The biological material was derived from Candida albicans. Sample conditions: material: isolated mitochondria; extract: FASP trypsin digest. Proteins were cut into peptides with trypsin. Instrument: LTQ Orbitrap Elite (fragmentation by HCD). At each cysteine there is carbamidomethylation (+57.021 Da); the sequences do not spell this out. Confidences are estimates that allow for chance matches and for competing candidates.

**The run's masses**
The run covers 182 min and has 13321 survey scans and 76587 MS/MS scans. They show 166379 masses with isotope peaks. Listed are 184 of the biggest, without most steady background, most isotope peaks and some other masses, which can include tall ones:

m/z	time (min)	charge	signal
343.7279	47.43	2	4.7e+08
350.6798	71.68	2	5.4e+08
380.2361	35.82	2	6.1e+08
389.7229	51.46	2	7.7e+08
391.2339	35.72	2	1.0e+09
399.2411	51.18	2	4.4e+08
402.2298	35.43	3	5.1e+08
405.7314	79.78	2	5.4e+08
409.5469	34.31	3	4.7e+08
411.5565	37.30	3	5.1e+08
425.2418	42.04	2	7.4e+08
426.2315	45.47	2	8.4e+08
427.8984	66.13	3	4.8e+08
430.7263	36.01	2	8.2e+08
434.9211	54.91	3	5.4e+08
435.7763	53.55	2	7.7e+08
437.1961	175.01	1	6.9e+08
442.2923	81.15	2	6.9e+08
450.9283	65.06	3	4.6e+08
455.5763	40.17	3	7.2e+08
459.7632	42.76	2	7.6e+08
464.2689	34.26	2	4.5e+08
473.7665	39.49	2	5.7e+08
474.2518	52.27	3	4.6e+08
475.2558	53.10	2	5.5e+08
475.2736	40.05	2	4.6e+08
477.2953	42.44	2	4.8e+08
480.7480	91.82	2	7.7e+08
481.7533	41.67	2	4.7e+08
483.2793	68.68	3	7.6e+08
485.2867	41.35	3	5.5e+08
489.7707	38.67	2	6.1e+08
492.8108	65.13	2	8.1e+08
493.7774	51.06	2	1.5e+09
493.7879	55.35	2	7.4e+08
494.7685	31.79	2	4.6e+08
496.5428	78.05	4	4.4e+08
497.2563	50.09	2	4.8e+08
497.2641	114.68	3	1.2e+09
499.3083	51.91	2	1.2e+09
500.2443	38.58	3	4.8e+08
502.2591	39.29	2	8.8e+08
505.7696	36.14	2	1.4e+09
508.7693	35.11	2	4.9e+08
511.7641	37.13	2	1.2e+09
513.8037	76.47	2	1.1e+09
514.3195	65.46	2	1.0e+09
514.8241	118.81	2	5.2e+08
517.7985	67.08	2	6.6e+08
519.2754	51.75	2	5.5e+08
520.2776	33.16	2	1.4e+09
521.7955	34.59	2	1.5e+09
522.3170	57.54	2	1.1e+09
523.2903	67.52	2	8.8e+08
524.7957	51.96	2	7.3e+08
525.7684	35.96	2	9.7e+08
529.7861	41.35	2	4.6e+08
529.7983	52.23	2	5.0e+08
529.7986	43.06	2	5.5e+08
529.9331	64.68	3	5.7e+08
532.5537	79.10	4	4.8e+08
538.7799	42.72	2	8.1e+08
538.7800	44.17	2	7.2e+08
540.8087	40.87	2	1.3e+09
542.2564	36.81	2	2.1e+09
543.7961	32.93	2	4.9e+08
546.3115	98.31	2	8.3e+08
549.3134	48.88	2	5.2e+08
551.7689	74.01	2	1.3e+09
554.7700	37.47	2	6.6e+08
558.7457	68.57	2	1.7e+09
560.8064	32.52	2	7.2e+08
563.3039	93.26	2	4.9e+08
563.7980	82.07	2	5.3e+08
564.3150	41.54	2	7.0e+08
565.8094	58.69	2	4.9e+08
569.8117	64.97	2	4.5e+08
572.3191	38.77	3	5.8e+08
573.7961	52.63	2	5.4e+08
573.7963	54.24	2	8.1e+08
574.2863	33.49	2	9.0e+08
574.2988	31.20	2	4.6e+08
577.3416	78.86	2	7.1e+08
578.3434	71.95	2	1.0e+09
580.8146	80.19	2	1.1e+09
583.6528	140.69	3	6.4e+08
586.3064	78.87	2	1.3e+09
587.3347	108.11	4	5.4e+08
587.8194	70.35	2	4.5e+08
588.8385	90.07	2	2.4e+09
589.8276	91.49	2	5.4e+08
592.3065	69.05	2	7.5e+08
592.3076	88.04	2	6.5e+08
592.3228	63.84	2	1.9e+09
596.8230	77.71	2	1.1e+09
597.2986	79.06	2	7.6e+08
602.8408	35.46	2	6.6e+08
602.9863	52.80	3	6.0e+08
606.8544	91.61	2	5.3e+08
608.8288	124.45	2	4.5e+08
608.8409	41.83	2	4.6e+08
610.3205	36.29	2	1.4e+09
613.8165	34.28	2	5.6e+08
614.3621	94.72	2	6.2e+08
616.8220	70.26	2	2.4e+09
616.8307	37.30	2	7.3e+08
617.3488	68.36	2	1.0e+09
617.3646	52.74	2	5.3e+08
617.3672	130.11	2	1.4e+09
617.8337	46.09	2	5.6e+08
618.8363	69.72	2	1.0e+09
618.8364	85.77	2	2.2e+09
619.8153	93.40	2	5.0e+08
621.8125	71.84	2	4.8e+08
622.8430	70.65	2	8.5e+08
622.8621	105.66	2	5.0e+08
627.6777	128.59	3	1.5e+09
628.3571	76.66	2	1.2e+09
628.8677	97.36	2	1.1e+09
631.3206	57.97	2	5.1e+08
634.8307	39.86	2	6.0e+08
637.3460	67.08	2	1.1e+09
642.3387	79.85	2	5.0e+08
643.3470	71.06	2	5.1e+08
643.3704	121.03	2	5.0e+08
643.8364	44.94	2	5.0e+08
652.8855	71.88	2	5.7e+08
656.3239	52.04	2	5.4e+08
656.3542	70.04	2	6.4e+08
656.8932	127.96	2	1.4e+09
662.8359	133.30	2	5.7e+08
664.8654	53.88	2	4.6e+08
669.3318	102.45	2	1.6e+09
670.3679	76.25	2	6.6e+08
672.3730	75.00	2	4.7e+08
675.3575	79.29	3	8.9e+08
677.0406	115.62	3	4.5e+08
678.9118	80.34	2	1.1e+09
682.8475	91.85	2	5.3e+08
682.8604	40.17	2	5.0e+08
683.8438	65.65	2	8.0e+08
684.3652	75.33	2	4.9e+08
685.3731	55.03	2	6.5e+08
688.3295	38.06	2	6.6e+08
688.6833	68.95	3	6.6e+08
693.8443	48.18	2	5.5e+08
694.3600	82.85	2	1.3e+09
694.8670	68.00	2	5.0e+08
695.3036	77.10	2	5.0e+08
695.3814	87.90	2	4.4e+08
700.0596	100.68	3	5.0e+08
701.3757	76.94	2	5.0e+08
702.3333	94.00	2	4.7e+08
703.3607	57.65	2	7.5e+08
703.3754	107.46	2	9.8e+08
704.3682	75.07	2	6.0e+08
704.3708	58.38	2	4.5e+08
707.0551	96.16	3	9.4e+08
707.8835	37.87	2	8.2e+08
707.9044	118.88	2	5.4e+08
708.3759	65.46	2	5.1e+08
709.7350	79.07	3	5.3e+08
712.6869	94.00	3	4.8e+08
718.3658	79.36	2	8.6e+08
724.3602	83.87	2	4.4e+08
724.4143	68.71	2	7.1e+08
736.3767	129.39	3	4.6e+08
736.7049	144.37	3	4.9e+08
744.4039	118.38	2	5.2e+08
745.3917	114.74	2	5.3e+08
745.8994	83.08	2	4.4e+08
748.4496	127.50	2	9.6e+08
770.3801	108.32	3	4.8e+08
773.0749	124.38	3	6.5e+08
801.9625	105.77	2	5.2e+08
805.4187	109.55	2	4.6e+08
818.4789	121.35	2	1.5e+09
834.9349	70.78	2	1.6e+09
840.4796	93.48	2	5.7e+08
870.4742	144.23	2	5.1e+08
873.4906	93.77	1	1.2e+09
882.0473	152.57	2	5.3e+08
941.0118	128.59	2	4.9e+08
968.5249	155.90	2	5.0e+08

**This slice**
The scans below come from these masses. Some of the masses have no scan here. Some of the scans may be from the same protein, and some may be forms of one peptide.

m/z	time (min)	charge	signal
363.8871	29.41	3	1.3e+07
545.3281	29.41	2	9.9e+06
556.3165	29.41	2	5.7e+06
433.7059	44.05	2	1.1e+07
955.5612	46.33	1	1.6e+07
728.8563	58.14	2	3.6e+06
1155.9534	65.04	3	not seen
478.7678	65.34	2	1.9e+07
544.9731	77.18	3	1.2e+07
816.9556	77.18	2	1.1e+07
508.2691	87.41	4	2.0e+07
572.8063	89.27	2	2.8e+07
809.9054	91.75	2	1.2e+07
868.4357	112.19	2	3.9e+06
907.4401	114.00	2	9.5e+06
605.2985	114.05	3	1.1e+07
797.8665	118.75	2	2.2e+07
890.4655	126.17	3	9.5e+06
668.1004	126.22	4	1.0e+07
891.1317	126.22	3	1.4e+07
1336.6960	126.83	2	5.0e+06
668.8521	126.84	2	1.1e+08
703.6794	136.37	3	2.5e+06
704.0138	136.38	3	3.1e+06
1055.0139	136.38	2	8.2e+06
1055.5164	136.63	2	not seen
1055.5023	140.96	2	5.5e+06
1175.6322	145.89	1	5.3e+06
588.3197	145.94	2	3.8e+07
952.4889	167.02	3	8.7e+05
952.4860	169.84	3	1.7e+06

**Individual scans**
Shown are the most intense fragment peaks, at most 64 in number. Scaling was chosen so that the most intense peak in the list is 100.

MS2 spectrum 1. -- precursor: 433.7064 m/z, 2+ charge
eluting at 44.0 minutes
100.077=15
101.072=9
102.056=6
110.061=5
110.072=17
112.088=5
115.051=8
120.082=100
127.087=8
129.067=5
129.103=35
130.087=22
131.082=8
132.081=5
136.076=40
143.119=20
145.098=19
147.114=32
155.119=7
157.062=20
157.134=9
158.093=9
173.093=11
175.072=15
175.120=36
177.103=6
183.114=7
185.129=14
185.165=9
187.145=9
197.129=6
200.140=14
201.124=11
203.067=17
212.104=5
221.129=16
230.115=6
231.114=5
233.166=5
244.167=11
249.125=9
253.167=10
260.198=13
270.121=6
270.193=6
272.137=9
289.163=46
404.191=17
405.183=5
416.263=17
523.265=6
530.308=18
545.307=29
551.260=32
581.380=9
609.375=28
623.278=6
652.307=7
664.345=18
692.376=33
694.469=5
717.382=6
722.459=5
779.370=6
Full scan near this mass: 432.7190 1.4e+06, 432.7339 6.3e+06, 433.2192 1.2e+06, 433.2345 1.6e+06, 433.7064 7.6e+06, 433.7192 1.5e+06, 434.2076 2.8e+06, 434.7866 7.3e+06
Assignments:
112.09: immonium R-NH3
120.08: immonium F
158.09: y1-NH3
175.07: a2
175.12: y1
203.07: b2
272.14: y2-NH3
289.16: y2
404.19: y3
551.26: y4
664.35: y5
779.37: y6
Match: SDLFDNR
P(correct): 0.99
Protein: Translation termination factor eRF1 (ERF1, Q59ZH8)

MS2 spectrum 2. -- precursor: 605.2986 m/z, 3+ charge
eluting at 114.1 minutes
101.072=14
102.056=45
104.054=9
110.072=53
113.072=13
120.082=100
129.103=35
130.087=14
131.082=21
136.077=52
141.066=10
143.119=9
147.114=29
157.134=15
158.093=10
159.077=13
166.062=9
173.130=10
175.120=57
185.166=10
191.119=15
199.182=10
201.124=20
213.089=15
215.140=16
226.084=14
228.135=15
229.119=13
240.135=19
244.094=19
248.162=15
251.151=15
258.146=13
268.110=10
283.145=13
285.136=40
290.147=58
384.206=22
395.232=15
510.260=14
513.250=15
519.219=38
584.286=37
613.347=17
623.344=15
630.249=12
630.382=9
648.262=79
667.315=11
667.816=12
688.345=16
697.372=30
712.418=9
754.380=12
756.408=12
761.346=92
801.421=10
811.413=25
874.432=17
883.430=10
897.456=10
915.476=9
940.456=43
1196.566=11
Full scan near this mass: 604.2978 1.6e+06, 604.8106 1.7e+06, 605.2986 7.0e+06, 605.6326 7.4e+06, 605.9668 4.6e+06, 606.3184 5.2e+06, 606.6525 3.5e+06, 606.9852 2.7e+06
Assignments:
102.06: immonium E
110.07: immonium H
120.08: immonium F
158.09: y1-NH3
175.12: y1
201.12: internal-VE-CO
226.08: internal-NE-H2O
228.14: internal-LN
229.12: internal-VE
244.09: internal-NE
285.14: b2
290.15: y2
384.21: b3
513.25: b4
519.22: y4
584.29: b5
630.25: y5-H2O
648.26: y5
697.37: b6
761.35: y6
811.41: b7
874.43: y7
940.46: b8
Match: FHVEALNELLENDDR
P(correct): 0.99
Protein: Translation termination factor eRF1 (ERF1, Q59ZH8)

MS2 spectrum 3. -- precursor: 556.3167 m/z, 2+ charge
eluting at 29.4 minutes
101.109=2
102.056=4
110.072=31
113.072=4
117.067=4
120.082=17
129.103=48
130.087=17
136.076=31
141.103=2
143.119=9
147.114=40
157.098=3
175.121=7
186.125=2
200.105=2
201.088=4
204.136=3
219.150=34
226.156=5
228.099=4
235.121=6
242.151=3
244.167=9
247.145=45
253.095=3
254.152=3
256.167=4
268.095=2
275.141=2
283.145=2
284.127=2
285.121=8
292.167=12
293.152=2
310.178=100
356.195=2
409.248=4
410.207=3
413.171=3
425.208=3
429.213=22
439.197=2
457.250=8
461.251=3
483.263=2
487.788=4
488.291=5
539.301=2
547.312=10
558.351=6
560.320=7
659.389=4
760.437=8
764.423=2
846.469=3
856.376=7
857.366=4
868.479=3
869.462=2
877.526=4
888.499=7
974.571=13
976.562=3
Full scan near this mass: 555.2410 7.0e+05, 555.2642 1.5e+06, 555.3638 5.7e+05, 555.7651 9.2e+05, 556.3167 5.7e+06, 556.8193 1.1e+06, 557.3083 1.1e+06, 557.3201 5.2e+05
Assignments:
101.11: immonium K
110.07: immonium H
129.10: y1-H2O
130.09: y1-NH3
147.11: y1
226.16: y2-H2O
235.12: b2
242.15: internal-ALG
244.17: y2
483.26: b9(2+)
487.79: y9(2+)
488.29: y9(2+)+i
547.31: parent-H2O(2+)
764.42: y7
868.48: b8
877.53: y8
974.57: y9
Match: HPLEALGKPK, carrying a sodium ion in place of a proton (+21.982 Da) at an undetermined site
P(correct): 0.90
Protein: Translation elongation factor EF1B gamma (CAM1, A0A1D8PKC3)

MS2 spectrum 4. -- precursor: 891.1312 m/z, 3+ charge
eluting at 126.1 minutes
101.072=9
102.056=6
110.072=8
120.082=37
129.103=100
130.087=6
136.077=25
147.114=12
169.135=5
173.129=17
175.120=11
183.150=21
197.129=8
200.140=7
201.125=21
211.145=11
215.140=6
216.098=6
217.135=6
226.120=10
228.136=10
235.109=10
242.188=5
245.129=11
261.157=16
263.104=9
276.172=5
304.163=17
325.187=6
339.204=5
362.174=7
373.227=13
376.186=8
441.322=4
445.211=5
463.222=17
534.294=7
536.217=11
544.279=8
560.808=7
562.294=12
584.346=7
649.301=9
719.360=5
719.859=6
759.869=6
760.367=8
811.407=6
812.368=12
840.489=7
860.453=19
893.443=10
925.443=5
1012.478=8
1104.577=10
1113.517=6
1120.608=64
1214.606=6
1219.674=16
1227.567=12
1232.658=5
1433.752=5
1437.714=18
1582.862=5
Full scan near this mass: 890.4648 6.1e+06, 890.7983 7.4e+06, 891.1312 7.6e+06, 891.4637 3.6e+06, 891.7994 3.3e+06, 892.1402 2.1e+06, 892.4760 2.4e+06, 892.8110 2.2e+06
Assignments:
102.06: immonium E
120.08: immonium F
129.10: y1-H2O
130.09: y1-NH3
136.08: immonium Y
147.11: y1
242.19: b2
261.16: y2
325.19: internal-PIN
339.20: b3-NH3
373.23: internal-PFK
376.19: y3
463.22: y7(2+)
536.22: y4
544.28: b9-NH3(2+)
584.35: b5
649.30: y5
719.36: y12(2+)
719.86: y12(2+)+i
812.37: y6
860.45: b7
925.44: y7
1012.48: y8
1104.58: b9
1113.52: y9
1214.61: y20(2+)
1227.57: y10
1232.66: b10
1437.71: y12
Match: KLNIDFEPFKPINTSLYLCDNK picked at isotope +2
P(correct): 0.99
Protein: Translation termination factor eRF1 (ERF1, Q59ZH8)

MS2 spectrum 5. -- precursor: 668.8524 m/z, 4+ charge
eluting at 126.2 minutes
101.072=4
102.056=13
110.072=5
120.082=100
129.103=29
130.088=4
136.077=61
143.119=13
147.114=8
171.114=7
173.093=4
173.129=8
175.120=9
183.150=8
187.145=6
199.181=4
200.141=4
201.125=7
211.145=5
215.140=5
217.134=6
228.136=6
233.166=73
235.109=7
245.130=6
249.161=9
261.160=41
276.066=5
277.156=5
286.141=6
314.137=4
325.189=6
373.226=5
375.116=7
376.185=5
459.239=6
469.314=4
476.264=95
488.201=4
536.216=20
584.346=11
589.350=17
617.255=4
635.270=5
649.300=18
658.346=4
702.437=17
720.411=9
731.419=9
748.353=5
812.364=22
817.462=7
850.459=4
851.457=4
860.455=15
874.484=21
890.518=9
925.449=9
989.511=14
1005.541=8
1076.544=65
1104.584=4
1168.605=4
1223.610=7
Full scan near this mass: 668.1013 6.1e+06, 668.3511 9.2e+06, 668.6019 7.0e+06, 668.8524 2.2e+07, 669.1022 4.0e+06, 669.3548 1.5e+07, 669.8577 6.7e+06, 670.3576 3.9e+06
Assignments:
102.06: immonium E
120.08: immonium F
129.10: y1-H2O
130.09: y1-NH3
136.08: immonium Y
147.11: y1
261.16: y2
325.19: internal-PIN
373.23: internal-PFK
376.19: y3
469.31: b4
536.22: y4
584.35: b5
649.30: y5
731.42: b6
812.36: y6
860.46: b7
925.45: y7
1104.58: b9
Match: KLNIDFEPFKPINTSLYLCDNK picked at isotope +3
P(correct): 0.95
Protein: Translation termination factor eRF1 (ERF1, Q59ZH8)

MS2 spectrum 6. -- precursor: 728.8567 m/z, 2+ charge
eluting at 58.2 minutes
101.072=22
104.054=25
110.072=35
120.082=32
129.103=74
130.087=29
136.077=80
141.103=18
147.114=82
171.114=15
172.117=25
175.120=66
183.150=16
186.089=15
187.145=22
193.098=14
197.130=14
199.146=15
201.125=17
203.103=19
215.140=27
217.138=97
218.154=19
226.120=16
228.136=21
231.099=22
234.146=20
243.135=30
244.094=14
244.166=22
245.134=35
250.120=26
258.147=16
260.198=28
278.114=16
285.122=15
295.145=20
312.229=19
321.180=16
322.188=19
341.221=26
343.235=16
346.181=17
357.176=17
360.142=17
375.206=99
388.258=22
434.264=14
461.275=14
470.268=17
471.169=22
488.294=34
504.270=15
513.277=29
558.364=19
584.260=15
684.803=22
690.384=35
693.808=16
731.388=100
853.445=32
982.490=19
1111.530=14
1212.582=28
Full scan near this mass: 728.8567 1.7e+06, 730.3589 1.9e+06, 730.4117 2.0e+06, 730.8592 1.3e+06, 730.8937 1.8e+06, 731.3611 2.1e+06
Assignments:
104.05: immonium M
129.10: y1-H2O
130.09: y1-NH3
136.08: immonium Y
147.11: y1
217.14: a2
245.13: b2
260.20: y2
346.18: b3
360.14: internal-TEE
461.28: y4
690.38: y7
853.45: y8
982.49: y9
1111.53: y10
1212.58: y11
Match: MLTEEYGTASNIK
P(correct): 0.99
Protein: Translation termination factor eRF1 (ERF1, Q59ZH8)

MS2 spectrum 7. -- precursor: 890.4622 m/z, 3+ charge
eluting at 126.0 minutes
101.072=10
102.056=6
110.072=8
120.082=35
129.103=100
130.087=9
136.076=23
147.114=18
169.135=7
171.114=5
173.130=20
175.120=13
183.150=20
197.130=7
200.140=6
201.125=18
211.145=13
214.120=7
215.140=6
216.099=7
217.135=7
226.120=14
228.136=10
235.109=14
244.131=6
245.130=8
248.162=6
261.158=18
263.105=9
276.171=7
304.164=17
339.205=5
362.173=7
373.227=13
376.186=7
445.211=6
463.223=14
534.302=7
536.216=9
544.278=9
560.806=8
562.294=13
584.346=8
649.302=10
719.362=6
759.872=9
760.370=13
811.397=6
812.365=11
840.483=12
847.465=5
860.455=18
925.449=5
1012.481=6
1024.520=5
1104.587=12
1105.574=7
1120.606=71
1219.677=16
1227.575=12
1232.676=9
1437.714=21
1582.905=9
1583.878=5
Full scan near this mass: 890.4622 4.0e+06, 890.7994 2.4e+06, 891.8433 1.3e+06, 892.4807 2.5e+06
Assignments:
102.06: immonium E
120.08: immonium F
129.10: y1-H2O
130.09: y1-NH3
136.08: immonium Y
147.11: y1
244.13: y2-NH3
261.16: y2
339.21: b3-NH3
373.23: internal-PFK
376.19: y3
463.22: y7(2+)
536.22: y4
544.28: b9-NH3(2+)
584.35: b5
649.30: y5
719.36: y12(2+)
812.37: y6
860.46: b7
925.45: y7
1012.48: y8
1104.59: b9
1227.58: y10
1232.68: b10
1437.71: y12
Match: KLNIDFEPFKPINTSLYLCDNK
P(correct): 0.99
Protein: Translation termination factor eRF1 (ERF1, Q59ZH8)

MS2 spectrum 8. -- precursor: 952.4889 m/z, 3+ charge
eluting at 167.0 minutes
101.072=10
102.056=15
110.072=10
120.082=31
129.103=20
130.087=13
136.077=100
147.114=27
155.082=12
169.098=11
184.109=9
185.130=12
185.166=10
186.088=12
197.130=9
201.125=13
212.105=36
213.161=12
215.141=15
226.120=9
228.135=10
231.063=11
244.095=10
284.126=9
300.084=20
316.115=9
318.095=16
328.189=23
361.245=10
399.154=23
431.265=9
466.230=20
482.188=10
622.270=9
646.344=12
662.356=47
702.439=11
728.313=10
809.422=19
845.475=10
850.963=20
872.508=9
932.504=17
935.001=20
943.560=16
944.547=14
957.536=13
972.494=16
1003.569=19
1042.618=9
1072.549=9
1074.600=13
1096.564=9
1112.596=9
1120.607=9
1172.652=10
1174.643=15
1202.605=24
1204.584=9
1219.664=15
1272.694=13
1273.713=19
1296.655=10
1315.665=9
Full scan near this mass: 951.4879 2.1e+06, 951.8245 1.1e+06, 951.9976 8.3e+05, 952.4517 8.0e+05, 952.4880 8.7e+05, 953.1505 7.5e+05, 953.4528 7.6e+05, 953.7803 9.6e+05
Assignments:
101.07: immonium Q
102.06: immonium E
120.08: immonium F
129.10: y1-H2O
130.09: y1-NH3
136.08: immonium Y
147.11: y1
185.17: a2
213.16: b2
244.10: internal-GGE
328.19: b3
431.27: y4
845.48: y8
932.50: y9
1072.55: y21-H2O(2+)
1174.64: y11
Match: IVDISYGGENGFNQAIELSAETLANVK picked at isotope +3
P(correct): 0.70
Competing matches: IVDISYGGEN[Deamidated]GFNQAIELSAETLANVK picked at isotope +2, 0.15
Protein: Translation termination factor eRF1 (ERF1, Q59ZH8)

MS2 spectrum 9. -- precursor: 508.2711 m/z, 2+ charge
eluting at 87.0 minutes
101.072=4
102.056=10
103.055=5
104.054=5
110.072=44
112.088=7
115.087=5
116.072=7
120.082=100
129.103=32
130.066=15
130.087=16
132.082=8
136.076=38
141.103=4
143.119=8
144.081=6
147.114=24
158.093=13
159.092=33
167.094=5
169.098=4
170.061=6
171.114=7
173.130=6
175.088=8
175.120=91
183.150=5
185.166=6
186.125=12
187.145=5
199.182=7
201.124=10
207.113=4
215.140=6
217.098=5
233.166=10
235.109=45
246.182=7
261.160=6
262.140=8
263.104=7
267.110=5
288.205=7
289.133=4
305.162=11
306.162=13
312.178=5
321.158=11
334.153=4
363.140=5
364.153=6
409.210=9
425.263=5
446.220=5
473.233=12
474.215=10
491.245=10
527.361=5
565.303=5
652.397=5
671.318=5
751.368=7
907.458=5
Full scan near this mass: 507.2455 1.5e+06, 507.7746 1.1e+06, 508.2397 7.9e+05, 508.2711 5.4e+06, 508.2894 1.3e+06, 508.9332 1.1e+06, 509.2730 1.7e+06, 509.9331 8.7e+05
Assignments: nothing assigned
Match: unidentified

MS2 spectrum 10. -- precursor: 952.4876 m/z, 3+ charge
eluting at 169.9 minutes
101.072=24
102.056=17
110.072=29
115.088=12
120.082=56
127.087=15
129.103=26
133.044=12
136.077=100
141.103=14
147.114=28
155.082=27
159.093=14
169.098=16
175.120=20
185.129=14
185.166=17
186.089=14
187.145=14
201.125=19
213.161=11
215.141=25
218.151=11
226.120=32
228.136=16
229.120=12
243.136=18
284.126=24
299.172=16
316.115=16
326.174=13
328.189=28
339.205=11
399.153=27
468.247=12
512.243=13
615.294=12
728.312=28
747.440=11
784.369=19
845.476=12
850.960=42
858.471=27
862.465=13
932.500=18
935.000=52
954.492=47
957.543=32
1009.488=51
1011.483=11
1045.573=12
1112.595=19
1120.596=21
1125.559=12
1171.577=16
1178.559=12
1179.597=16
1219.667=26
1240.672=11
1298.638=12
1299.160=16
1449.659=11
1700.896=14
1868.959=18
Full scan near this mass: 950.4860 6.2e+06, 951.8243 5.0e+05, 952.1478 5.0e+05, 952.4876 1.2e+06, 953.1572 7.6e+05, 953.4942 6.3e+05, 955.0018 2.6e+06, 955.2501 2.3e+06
Assignments:
101.07: immonium Q
102.06: immonium E
120.08: immonium F
129.10: y1-H2O
136.08: immonium Y
147.11: y1
185.17: a2
213.16: b2
299.17: internal-LAN
328.19: b3
845.48: y8
932.50: y9
1045.57: y10
Match: IVDISYGGENGFNQAIELSAETLANVK picked at isotope +3
P(correct): 0.25
Competing matches: IVDISYGGEN[Deamidated]GFNQAIELSAETLANVK picked at isotope +2, 0.25; IVDISYGGENGFN[Deamidated]QAIELSAETLANVK picked at isotope +2, 0.05
Protein: Translation termination factor eRF1 (ERF1, Q59ZH8), if the peptide is right

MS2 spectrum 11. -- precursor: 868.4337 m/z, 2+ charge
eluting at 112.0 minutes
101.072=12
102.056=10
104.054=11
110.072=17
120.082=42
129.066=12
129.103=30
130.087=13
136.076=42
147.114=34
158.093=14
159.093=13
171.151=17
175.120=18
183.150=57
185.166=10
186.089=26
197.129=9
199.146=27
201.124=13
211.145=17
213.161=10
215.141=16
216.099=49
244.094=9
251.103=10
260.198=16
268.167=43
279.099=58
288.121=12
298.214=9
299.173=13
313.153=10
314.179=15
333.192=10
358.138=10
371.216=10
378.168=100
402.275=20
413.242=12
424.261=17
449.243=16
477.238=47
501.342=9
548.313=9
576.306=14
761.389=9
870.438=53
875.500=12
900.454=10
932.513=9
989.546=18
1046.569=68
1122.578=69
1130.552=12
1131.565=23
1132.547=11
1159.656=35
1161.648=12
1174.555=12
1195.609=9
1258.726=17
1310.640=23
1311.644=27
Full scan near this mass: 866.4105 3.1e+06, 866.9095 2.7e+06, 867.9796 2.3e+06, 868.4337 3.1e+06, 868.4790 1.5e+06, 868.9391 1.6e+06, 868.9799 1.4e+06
Assignments:
102.06: immonium E
104.05: immonium M
120.08: immonium F
129.10: y1-H2O
130.09: y1-NH3
147.11: y1
216.10: b2
260.20: y2
313.15: b3
1122.58: y10
1310.64: y12
1311.64: y12+i
Match: TNPIGMPSSFSVEELK
P(correct): 0.85
Protein: Guanosine-diphosphatase (GDA1, Q8TGH6)

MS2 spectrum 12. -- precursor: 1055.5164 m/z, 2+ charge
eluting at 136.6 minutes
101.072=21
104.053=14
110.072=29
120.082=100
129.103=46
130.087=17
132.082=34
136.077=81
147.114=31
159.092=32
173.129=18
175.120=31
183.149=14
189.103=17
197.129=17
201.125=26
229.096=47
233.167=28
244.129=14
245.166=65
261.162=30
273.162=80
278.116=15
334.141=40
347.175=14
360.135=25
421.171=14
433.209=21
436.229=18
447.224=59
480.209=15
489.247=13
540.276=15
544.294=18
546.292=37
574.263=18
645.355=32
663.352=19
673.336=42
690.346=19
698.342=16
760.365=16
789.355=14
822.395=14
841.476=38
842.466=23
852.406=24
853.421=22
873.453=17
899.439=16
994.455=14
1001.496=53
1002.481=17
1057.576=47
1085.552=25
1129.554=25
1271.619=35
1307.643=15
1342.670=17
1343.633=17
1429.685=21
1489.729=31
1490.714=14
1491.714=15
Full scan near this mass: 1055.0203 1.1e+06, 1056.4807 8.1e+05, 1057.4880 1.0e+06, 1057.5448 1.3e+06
Assignments:
104.05: immonium M
120.08: immonium F
129.10: y1-H2O
130.09: y1-NH3
147.11: y1
159.09: immonium W
233.17: a2
261.16: b2
360.14: internal-NNM
447.22: y4
489.25: b4
546.29: y5
645.36: y6
841.48: y8
1085.55: y10
1271.62: y11
1342.67: y12
1489.73: y13
Match: FINNMFAWDEPVVVNGEK picked at isotope +1
P(correct): 0.99
Protein: Translation elongation factor EF1B gamma (CAM1, A0A1D8PKC3)

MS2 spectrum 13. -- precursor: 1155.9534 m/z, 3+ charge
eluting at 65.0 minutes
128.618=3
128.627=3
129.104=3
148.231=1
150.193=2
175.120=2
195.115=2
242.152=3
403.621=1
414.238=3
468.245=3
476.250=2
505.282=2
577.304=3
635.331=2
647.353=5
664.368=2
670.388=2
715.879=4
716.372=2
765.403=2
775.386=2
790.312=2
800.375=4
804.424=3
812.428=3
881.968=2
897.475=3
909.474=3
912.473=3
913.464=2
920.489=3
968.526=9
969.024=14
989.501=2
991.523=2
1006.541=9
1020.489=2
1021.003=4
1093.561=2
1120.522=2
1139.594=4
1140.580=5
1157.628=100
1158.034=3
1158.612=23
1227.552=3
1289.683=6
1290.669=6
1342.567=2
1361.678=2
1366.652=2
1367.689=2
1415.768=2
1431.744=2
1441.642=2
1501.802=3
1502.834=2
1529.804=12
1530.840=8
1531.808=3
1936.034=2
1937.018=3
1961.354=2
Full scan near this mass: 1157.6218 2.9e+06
Assignments:
129.10: y1-H2O
414.24: b4
476.25: internal-PPPPS
647.35: b13(2+)
715.88: b14(2+)
716.37: y14(2+)
765.40: b15(2+)
812.43: y7
909.47: y8
968.53: y20(2+)
969.02: y20(2+)+i
989.50: y9-NH3
1006.54: y9
1093.56: y10
1289.68: y12
1415.77: b30-NH3(2+)
1431.74: y14
1529.80: b15
1531.81: b32(2+)
1936.03: y20
Match: TALQVNKPAADSPHVPPPAAAAAPVSPPPPSQQQK picked at isotope +1
P(correct): 0.90
Protein: Guanosine-diphosphatase (GDA1, Q8TGH6)

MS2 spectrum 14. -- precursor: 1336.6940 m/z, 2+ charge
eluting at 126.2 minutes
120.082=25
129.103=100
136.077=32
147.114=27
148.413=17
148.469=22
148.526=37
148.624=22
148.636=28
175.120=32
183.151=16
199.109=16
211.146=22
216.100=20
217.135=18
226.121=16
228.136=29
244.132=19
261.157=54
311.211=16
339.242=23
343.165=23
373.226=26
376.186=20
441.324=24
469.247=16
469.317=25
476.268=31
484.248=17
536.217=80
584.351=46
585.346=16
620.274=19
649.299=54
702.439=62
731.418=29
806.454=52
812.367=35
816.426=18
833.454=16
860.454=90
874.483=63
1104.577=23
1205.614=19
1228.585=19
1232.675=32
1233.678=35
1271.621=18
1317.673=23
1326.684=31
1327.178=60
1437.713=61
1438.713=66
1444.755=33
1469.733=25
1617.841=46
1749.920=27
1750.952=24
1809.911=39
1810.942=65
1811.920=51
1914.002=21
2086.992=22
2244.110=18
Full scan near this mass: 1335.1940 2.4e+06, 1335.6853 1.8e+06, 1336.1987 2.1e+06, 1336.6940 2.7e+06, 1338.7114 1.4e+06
Assignments:
120.08: immonium F
129.10: y1-H2O
136.08: immonium Y
147.11: y1
244.13: y2-NH3
261.16: y2
339.24: internal-KPI
343.17: internal-NID
373.23: internal-PFK
376.19: y3
441.32: a4
469.32: b4
536.22: y4
584.35: b5
649.30: y5
731.42: b6
812.37: y6
860.45: b7
1104.58: b9
1232.68: b10
1233.68: b10+i
1326.68: parent-NH3(2+)
1327.18: parent-NH3(2+)+i
1437.71: y12
1438.71: y12+i
Match: KLNIDFEPFKPINTSLYLCDNK picked at isotope +3
P(correct): 0.85
Competing matches: KLNIDFEPFKPIN[Deamidated]TSLYLCDNK picked at isotope +2, 0.15
Protein: Translation termination factor eRF1 (ERF1, Q59ZH8)

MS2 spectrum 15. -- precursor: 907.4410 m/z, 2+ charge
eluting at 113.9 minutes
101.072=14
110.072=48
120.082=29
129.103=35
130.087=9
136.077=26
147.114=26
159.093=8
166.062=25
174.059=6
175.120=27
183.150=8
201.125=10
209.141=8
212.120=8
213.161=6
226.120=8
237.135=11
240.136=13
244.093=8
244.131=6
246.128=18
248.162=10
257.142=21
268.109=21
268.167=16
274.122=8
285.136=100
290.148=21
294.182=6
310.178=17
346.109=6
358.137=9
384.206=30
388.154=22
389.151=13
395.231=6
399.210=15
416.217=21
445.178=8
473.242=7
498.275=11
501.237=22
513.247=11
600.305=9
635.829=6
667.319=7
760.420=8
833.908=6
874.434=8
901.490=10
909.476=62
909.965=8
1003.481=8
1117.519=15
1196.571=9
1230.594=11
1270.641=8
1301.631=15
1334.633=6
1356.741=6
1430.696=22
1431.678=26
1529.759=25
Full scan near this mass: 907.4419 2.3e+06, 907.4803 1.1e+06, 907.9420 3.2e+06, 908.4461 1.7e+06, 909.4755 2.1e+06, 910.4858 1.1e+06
Same neutral mass as scan 2, in a different charge state and at about the same time. Shared peaks include that scan's b2, b3, b4, y1, y2 and y7.
Assignments:
110.07: immonium H
120.08: immonium F
175.12: y1
209.14: internal-HV-CO
237.14: internal-HV
244.09: internal-NE
257.14: a2
285.14: b2
290.15: y2
384.21: b3
388.15: y3-NH3
513.25: b4
833.91: y14(2+)
874.43: y7
1003.48: y8
1117.52: y9
1230.59: y10
1301.63: y11
1430.70: y12
1529.76: y13
Match: FHVEALNELLENDDR
P(correct): 0.99
Protein: Translation termination factor eRF1 (ERF1, Q59ZH8)

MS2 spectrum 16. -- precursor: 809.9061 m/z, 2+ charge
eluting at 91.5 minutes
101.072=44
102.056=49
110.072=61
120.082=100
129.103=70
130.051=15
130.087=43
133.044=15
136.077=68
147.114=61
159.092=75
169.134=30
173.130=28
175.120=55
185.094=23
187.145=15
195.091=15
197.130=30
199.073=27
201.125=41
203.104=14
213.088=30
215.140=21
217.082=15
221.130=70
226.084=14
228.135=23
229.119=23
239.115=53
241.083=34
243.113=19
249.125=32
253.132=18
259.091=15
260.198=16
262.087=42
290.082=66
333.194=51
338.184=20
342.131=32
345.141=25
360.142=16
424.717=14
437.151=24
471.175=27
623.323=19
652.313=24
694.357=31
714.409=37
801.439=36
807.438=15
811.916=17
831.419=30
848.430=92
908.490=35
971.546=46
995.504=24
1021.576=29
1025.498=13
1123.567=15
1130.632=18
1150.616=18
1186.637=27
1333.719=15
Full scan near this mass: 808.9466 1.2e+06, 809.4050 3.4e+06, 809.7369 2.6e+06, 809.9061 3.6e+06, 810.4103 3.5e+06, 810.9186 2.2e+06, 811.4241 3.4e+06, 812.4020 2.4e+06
Assignments:
102.06: a1
129.10: y1-H2O
130.05: b1
130.09: y1-NH3
147.11: y1
159.09: immonium W
241.08: b2-H2O
259.09: b2
333.19: y2
342.13: b3-H2O
360.14: b3
471.18: b4-H2O
1130.63: y9
Match: [Acetyl]-SETEAEKNIEIWK
P(correct): 0.99
Protein: Translation termination factor eRF1 (ERF1, Q59ZH8)

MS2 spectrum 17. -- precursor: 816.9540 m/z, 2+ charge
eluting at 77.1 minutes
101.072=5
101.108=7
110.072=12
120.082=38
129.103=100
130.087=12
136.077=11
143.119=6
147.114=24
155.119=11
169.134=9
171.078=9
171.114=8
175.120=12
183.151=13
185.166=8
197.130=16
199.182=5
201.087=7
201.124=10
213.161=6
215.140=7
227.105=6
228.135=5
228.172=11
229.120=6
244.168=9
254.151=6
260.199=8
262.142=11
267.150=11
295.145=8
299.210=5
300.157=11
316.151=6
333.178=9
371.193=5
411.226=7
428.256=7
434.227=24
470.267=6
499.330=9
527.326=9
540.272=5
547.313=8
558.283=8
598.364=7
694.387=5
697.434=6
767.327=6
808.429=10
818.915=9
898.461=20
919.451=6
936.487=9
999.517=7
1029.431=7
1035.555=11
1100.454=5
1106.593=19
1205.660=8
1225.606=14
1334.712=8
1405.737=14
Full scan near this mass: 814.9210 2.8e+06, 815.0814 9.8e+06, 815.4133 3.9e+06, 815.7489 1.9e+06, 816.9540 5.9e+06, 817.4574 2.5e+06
Assignments:
101.07: immonium Q
101.11: a1
120.08: immonium F
129.10: y1-H2O
130.09: y1-NH3
143.12: internal-VA-CO
147.11: y1
171.11: internal-VA
197.13: internal-IT-H2O
201.09: internal-AE
201.12: internal-EV-CO
215.14: internal-IT
228.14: internal-VQ
228.17: b2
229.12: internal-EV
262.14: y2
299.21: b3
300.16: internal-VAE
316.15: y3-NH3
333.18: y3
371.19: internal-AEVA
411.23: b4-NH3
428.26: b4
434.23: y4
470.27: b9(2+)
499.33: a5
527.33: b5
547.31: y5
598.36: b6
694.39: y6
697.43: b7
808.43: y7
919.45: y8-NH3
936.49: y8
1035.56: y9
1106.59: y10
1205.66: y11
1334.71: y12
1405.74: y13
Match: KVAEVAVQNFITADK
P(correct): 0.99
Protein: Translation termination factor eRF1 (ERF1, Q59ZH8)

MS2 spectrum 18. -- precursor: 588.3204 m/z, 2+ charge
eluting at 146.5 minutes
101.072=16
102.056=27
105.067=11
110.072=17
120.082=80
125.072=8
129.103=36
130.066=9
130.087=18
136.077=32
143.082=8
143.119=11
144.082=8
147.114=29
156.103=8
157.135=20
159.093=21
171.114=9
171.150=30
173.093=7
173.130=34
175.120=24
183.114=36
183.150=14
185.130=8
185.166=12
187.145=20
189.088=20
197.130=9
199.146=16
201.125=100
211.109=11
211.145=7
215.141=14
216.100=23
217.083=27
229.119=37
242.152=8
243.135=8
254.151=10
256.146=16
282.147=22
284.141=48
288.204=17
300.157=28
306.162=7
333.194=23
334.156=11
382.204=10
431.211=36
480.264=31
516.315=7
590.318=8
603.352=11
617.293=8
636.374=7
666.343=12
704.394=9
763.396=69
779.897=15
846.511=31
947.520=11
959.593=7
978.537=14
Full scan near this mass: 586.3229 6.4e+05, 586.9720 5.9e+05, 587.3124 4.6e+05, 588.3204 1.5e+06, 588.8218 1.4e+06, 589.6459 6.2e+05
Assignments:
102.06: a1
120.08: immonium F
129.10: y1-H2O
130.09: y1-NH3
143.12: internal-VA-CO
147.11: y1
157.14: internal-AI-CO
159.09: immonium W
171.11: internal-VA
183.15: internal-IP-CO
185.13: internal-AI
201.13: a2
211.11: b2-H2O
211.15: internal-IP
229.12: b2
256.15: internal-PW-CO
282.15: b3-H2O
284.14: internal-PW
300.16: b3
306.16: internal-WF-CO
333.19: y2
334.16: internal-WF
382.20: y5(2+)
431.21: internal-PWF
480.26: y3
617.29: internal-PWFW
666.34: y4
763.40: y5
947.52: y7
Match: EVAIPWFWK
P(correct): 0.99
Protein: Translation elongation factor EF1B gamma (CAM1, A0A1D8PKC3)

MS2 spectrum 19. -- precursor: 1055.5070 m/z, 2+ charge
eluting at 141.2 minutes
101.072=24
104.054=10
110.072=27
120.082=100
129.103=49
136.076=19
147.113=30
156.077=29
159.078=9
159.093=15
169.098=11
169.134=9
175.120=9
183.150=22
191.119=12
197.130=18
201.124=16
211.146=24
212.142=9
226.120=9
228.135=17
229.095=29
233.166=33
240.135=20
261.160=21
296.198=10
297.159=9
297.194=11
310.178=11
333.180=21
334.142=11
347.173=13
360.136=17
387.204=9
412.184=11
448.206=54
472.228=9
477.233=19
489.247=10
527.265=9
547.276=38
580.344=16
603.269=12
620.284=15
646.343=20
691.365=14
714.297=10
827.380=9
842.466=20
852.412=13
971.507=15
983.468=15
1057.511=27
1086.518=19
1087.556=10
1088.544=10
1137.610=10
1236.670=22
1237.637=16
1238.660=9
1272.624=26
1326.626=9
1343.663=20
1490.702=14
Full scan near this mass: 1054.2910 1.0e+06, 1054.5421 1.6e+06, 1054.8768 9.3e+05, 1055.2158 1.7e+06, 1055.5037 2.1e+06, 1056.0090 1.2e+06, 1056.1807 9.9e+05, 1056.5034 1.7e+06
Assignments:
104.05: immonium M
120.08: immonium F
129.10: y1-H2O
147.11: y1
159.09: immonium W
169.13: internal-PV-CO
197.13: internal-PV
228.14: internal-IN
229.10: internal-NN
233.17: a2
261.16: b2
296.20: internal-PVV
333.18: y3
360.14: internal-NNM
448.21: y4
472.23: b4-NH3
489.25: b4
547.28: y5
603.27: b5-NH3
620.28: b5
646.34: y6
842.47: y8
971.51: y9
1272.62: y11
1326.63: y12-NH3
1343.66: y12
1490.70: y13
Match: FINNMFAWDEPVVVN[Deamidated]GEK
P(correct): 0.99
Protein: Translation elongation factor EF1B gamma (CAM1, A0A1D8PKC3)

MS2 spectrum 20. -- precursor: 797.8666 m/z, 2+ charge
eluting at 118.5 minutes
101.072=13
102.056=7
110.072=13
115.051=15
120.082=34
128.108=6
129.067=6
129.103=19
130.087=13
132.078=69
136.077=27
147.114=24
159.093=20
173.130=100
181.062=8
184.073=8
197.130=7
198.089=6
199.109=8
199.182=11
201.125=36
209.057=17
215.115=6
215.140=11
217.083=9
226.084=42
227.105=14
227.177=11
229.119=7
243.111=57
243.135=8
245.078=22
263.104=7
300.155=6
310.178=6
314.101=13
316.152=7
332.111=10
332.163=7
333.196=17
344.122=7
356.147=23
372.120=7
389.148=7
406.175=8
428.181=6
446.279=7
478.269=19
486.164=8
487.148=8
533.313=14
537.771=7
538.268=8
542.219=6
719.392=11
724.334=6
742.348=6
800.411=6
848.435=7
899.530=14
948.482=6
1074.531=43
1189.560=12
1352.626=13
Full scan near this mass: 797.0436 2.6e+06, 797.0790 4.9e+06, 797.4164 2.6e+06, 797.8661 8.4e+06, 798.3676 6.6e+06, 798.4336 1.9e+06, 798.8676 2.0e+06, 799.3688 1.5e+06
Assignments:
101.07: immonium Q
102.06: immonium E
129.10: y1-H2O
130.09: y1-NH3
136.08: immonium Y
147.11: y1
159.09: immonium W
215.12: a2
226.08: b2-NH3
243.11: b2
333.20: y2
356.15: internal-PEE
389.15: b3-NH3
406.18: b3
446.28: y3
533.31: y4
537.77: y8(2+)
538.27: y8(2+)+i
719.39: y5
742.35: internal-PEEWSL
848.44: y6
1074.53: y8
1189.56: y9
1352.63: y10
Match: NQYDPEEWSLWK
P(correct): 0.99
Protein: Translation elongation factor EF1B gamma (CAM1, A0A1D8PKC3)

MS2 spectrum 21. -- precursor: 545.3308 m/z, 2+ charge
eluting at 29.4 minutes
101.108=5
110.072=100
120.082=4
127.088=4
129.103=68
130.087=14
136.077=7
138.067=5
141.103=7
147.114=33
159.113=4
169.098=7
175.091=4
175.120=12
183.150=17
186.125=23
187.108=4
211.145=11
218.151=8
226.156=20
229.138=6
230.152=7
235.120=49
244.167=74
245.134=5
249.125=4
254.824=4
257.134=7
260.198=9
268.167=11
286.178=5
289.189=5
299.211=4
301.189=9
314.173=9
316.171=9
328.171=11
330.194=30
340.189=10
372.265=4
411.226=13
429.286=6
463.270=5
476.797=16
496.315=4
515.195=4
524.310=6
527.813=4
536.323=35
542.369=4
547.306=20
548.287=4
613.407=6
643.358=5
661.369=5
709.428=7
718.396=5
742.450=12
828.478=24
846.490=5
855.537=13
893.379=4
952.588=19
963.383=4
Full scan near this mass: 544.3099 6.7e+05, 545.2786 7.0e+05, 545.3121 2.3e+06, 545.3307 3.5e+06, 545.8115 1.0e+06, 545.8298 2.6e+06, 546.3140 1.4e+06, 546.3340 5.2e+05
Against scan 3, the neutral mass is about 21.97 Da lighter. Recurring here: that scan's b2, y1 and y2. Moved by the same mass, divided by the ion's charge: that scan's b8 to 846.49, y7 to 742.45, y8 to 855.54, y9 to 952.59, y9(2+) to 476.80.
Assignments:
101.11: immonium K
110.07: immonium H
129.10: y1-H2O
130.09: y1-NH3
147.11: y1
183.15: internal-PL-CO
186.13: internal-GK
211.15: internal-PL
226.16: y2-H2O
235.12: b2
244.17: y2
299.21: internal-LGK
314.17: internal-LEA
330.19: b3-H2O
340.19: internal-PLE
372.27: y3
411.23: internal-PLEA
429.29: y4
463.27: b9-H2O(2+)
476.80: y9(2+)
524.31: internal-PLEAL
536.32: parent-H2O(2+)
542.37: y5
548.29: b5
613.41: y6
643.36: b6-H2O
661.37: b6
718.40: b7
742.45: y7
828.48: b8-H2O
846.49: b8
855.54: y8
952.59: y9
Match: HPLEALGKPK
P(correct): 0.90
Protein: Translation elongation factor EF1B gamma (CAM1, A0A1D8PKC3)

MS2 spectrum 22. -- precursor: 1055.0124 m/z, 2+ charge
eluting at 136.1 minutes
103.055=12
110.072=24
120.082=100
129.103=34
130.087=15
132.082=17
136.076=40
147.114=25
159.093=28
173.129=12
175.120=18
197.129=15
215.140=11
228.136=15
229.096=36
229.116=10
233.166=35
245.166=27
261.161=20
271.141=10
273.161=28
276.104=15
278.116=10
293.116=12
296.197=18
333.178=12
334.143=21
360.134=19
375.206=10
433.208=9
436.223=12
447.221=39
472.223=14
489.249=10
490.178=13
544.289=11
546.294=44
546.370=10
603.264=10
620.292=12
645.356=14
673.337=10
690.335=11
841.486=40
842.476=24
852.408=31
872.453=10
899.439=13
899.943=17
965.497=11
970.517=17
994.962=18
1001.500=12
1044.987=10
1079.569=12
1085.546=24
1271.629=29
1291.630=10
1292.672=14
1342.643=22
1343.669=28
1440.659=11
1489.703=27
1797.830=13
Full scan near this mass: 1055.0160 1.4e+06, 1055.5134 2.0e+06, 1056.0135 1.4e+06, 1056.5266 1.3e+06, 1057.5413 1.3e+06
Against scan 19, this peptide measures about 0.99 Da lighter. The peaks in common include that scan's b2, b4, b5, y1 and y3. Moved by the same mass: scan 19's y4 to 447.22, y5 to 546.29, y6 to 645.36, y8 to 841.49, y9 to 970.52.
Assignments:
120.08: immonium F
129.10: y1-H2O
130.09: y1-NH3
147.11: y1
159.09: immonium W
197.13: internal-PV
228.14: internal-IN
229.10: internal-NN
233.17: a2
261.16: b2
271.14: internal-VNG
296.20: internal-PVV
333.18: y3
360.13: internal-NNM
375.21: b3
447.22: y4
472.22: b4-NH3
489.25: b4
546.29: y5
603.26: b5-NH3
620.29: b5
645.36: y6
841.49: y8
970.52: y9
1085.55: y10
1271.63: y11
1342.64: y12
1489.70: y13
Match: FINNMFAWDEPVVVNGEK
P(correct): 0.99
Protein: Translation elongation factor EF1B gamma (CAM1, A0A1D8PKC3)

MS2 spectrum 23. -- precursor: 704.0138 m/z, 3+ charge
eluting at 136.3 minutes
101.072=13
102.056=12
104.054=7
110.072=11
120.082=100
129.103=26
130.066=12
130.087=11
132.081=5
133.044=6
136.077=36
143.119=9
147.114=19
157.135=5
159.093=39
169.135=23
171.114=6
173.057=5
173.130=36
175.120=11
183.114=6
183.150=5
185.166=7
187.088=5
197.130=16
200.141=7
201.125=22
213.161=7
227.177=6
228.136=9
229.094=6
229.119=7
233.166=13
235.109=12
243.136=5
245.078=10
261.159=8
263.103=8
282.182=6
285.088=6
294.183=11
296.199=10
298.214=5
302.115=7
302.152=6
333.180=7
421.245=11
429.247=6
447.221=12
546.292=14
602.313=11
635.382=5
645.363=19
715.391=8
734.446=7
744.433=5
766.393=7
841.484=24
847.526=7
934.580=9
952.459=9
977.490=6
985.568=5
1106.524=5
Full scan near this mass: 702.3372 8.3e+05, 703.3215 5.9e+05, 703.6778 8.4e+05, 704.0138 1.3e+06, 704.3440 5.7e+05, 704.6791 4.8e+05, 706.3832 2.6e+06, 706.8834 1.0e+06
Assignments:
102.06: immonium E
104.05: immonium M
120.08: immonium F
129.10: y1-H2O
130.07: y2-NH3(2+)
130.09: y1-NH3
147.11: y1
159.09: immonium W
233.17: a2
261.16: b2
296.20: internal-PVV
298.21: internal-VVV
333.18: y3
421.25: y8(2+)
447.22: y4
546.29: y5
645.36: y6
744.43: y7
841.48: y8
Match: FINNMFAWDEPVVVNGEK picked at isotope +1
P(correct): 0.90
Protein: Translation elongation factor EF1B gamma (CAM1, A0A1D8PKC3)

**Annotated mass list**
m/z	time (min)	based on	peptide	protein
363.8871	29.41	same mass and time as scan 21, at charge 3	HPLEALGKPK	CAM1
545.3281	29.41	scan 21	HPLEALGKPK	CAM1
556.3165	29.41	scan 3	HPLEALGKPK and a sodium ion in place of a proton (+21.982 Da), position not fixed by the fragments	CAM1
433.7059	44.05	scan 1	SDLFDNR	ERF1
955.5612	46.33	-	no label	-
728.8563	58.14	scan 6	MLTEEYGTASNIK	ERF1
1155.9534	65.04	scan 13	TALQVNKPAADSPHVPPPAAAAAPVSPPPPSQQQK picked at isotope +1	GDA1
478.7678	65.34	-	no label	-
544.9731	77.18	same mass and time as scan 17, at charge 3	KVAEVAVQNFITADK	ERF1
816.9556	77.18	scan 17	KVAEVAVQNFITADK	ERF1
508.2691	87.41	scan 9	no label	-
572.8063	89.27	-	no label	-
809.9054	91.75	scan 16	[Acetyl]-SETEAEKNIEIWK	ERF1
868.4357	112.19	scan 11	TNPIGMPSSFSVEELK	GDA1
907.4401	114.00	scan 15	FHVEALNELLENDDR	ERF1
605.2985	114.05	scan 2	FHVEALNELLENDDR	ERF1
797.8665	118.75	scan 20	NQYDPEEWSLWK	CAM1
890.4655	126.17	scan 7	KLNIDFEPFKPINTSLYLCDNK	ERF1
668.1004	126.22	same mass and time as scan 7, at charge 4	KLNIDFEPFKPINTSLYLCDNK	ERF1
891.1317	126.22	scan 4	KLNIDFEPFKPINTSLYLCDNK picked at isotope +2	ERF1
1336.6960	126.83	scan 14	KLNIDFEPFKPINTSLYLCDNK picked at isotope +3	ERF1
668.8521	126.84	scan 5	KLNIDFEPFKPINTSLYLCDNK picked at isotope +3	ERF1
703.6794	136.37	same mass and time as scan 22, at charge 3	FINNMFAWDEPVVVNGEK	CAM1
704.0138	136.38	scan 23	FINNMFAWDEPVVVNGEK picked at isotope +1	CAM1
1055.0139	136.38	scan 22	FINNMFAWDEPVVVNGEK	CAM1
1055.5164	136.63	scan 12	FINNMFAWDEPVVVNGEK picked at isotope +1	CAM1
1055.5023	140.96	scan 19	FINNMFAWDEPVVVN[Deamidated]GEK	CAM1
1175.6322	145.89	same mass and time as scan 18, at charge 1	EVAIPWFWK	CAM1
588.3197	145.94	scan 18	EVAIPWFWK	CAM1
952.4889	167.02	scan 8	IVDISYGGENGFNQAIELSAETLANVK picked at isotope +3 (uncertain)	ERF1
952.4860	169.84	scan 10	IVDISYGGENGFNQAIELSAETLANVK picked at isotope +3 (only a guess)	ERF1, if the peptide is right

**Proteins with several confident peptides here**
- Scans 1, 2, 4, 5, 6, 7, 8, 14, 15, 16 and 17: 7 peptides of Translation termination factor eRF1 (ERF1, Q59ZH8). These scans cover residues 2-14, 49-61, 107-143, 202-216, 237-243 and 251-277 of its 436 residues. Scan 10 may belong here too.
- Scans 3, 12, 18, 19, 20, 21, 22 and 23: 4 peptides of Translation elongation factor EF1B gamma (CAM1, A0A1D8PKC3). These scans cover residues 252-261, 278-298 and 385-402 of its 412 residues.
- Scans 11 and 13: 2 peptides of Guanosine-diphosphatase (GDA1, Q8TGH6). These scans cover residues 34-68 and 493-508 of its 599 residues.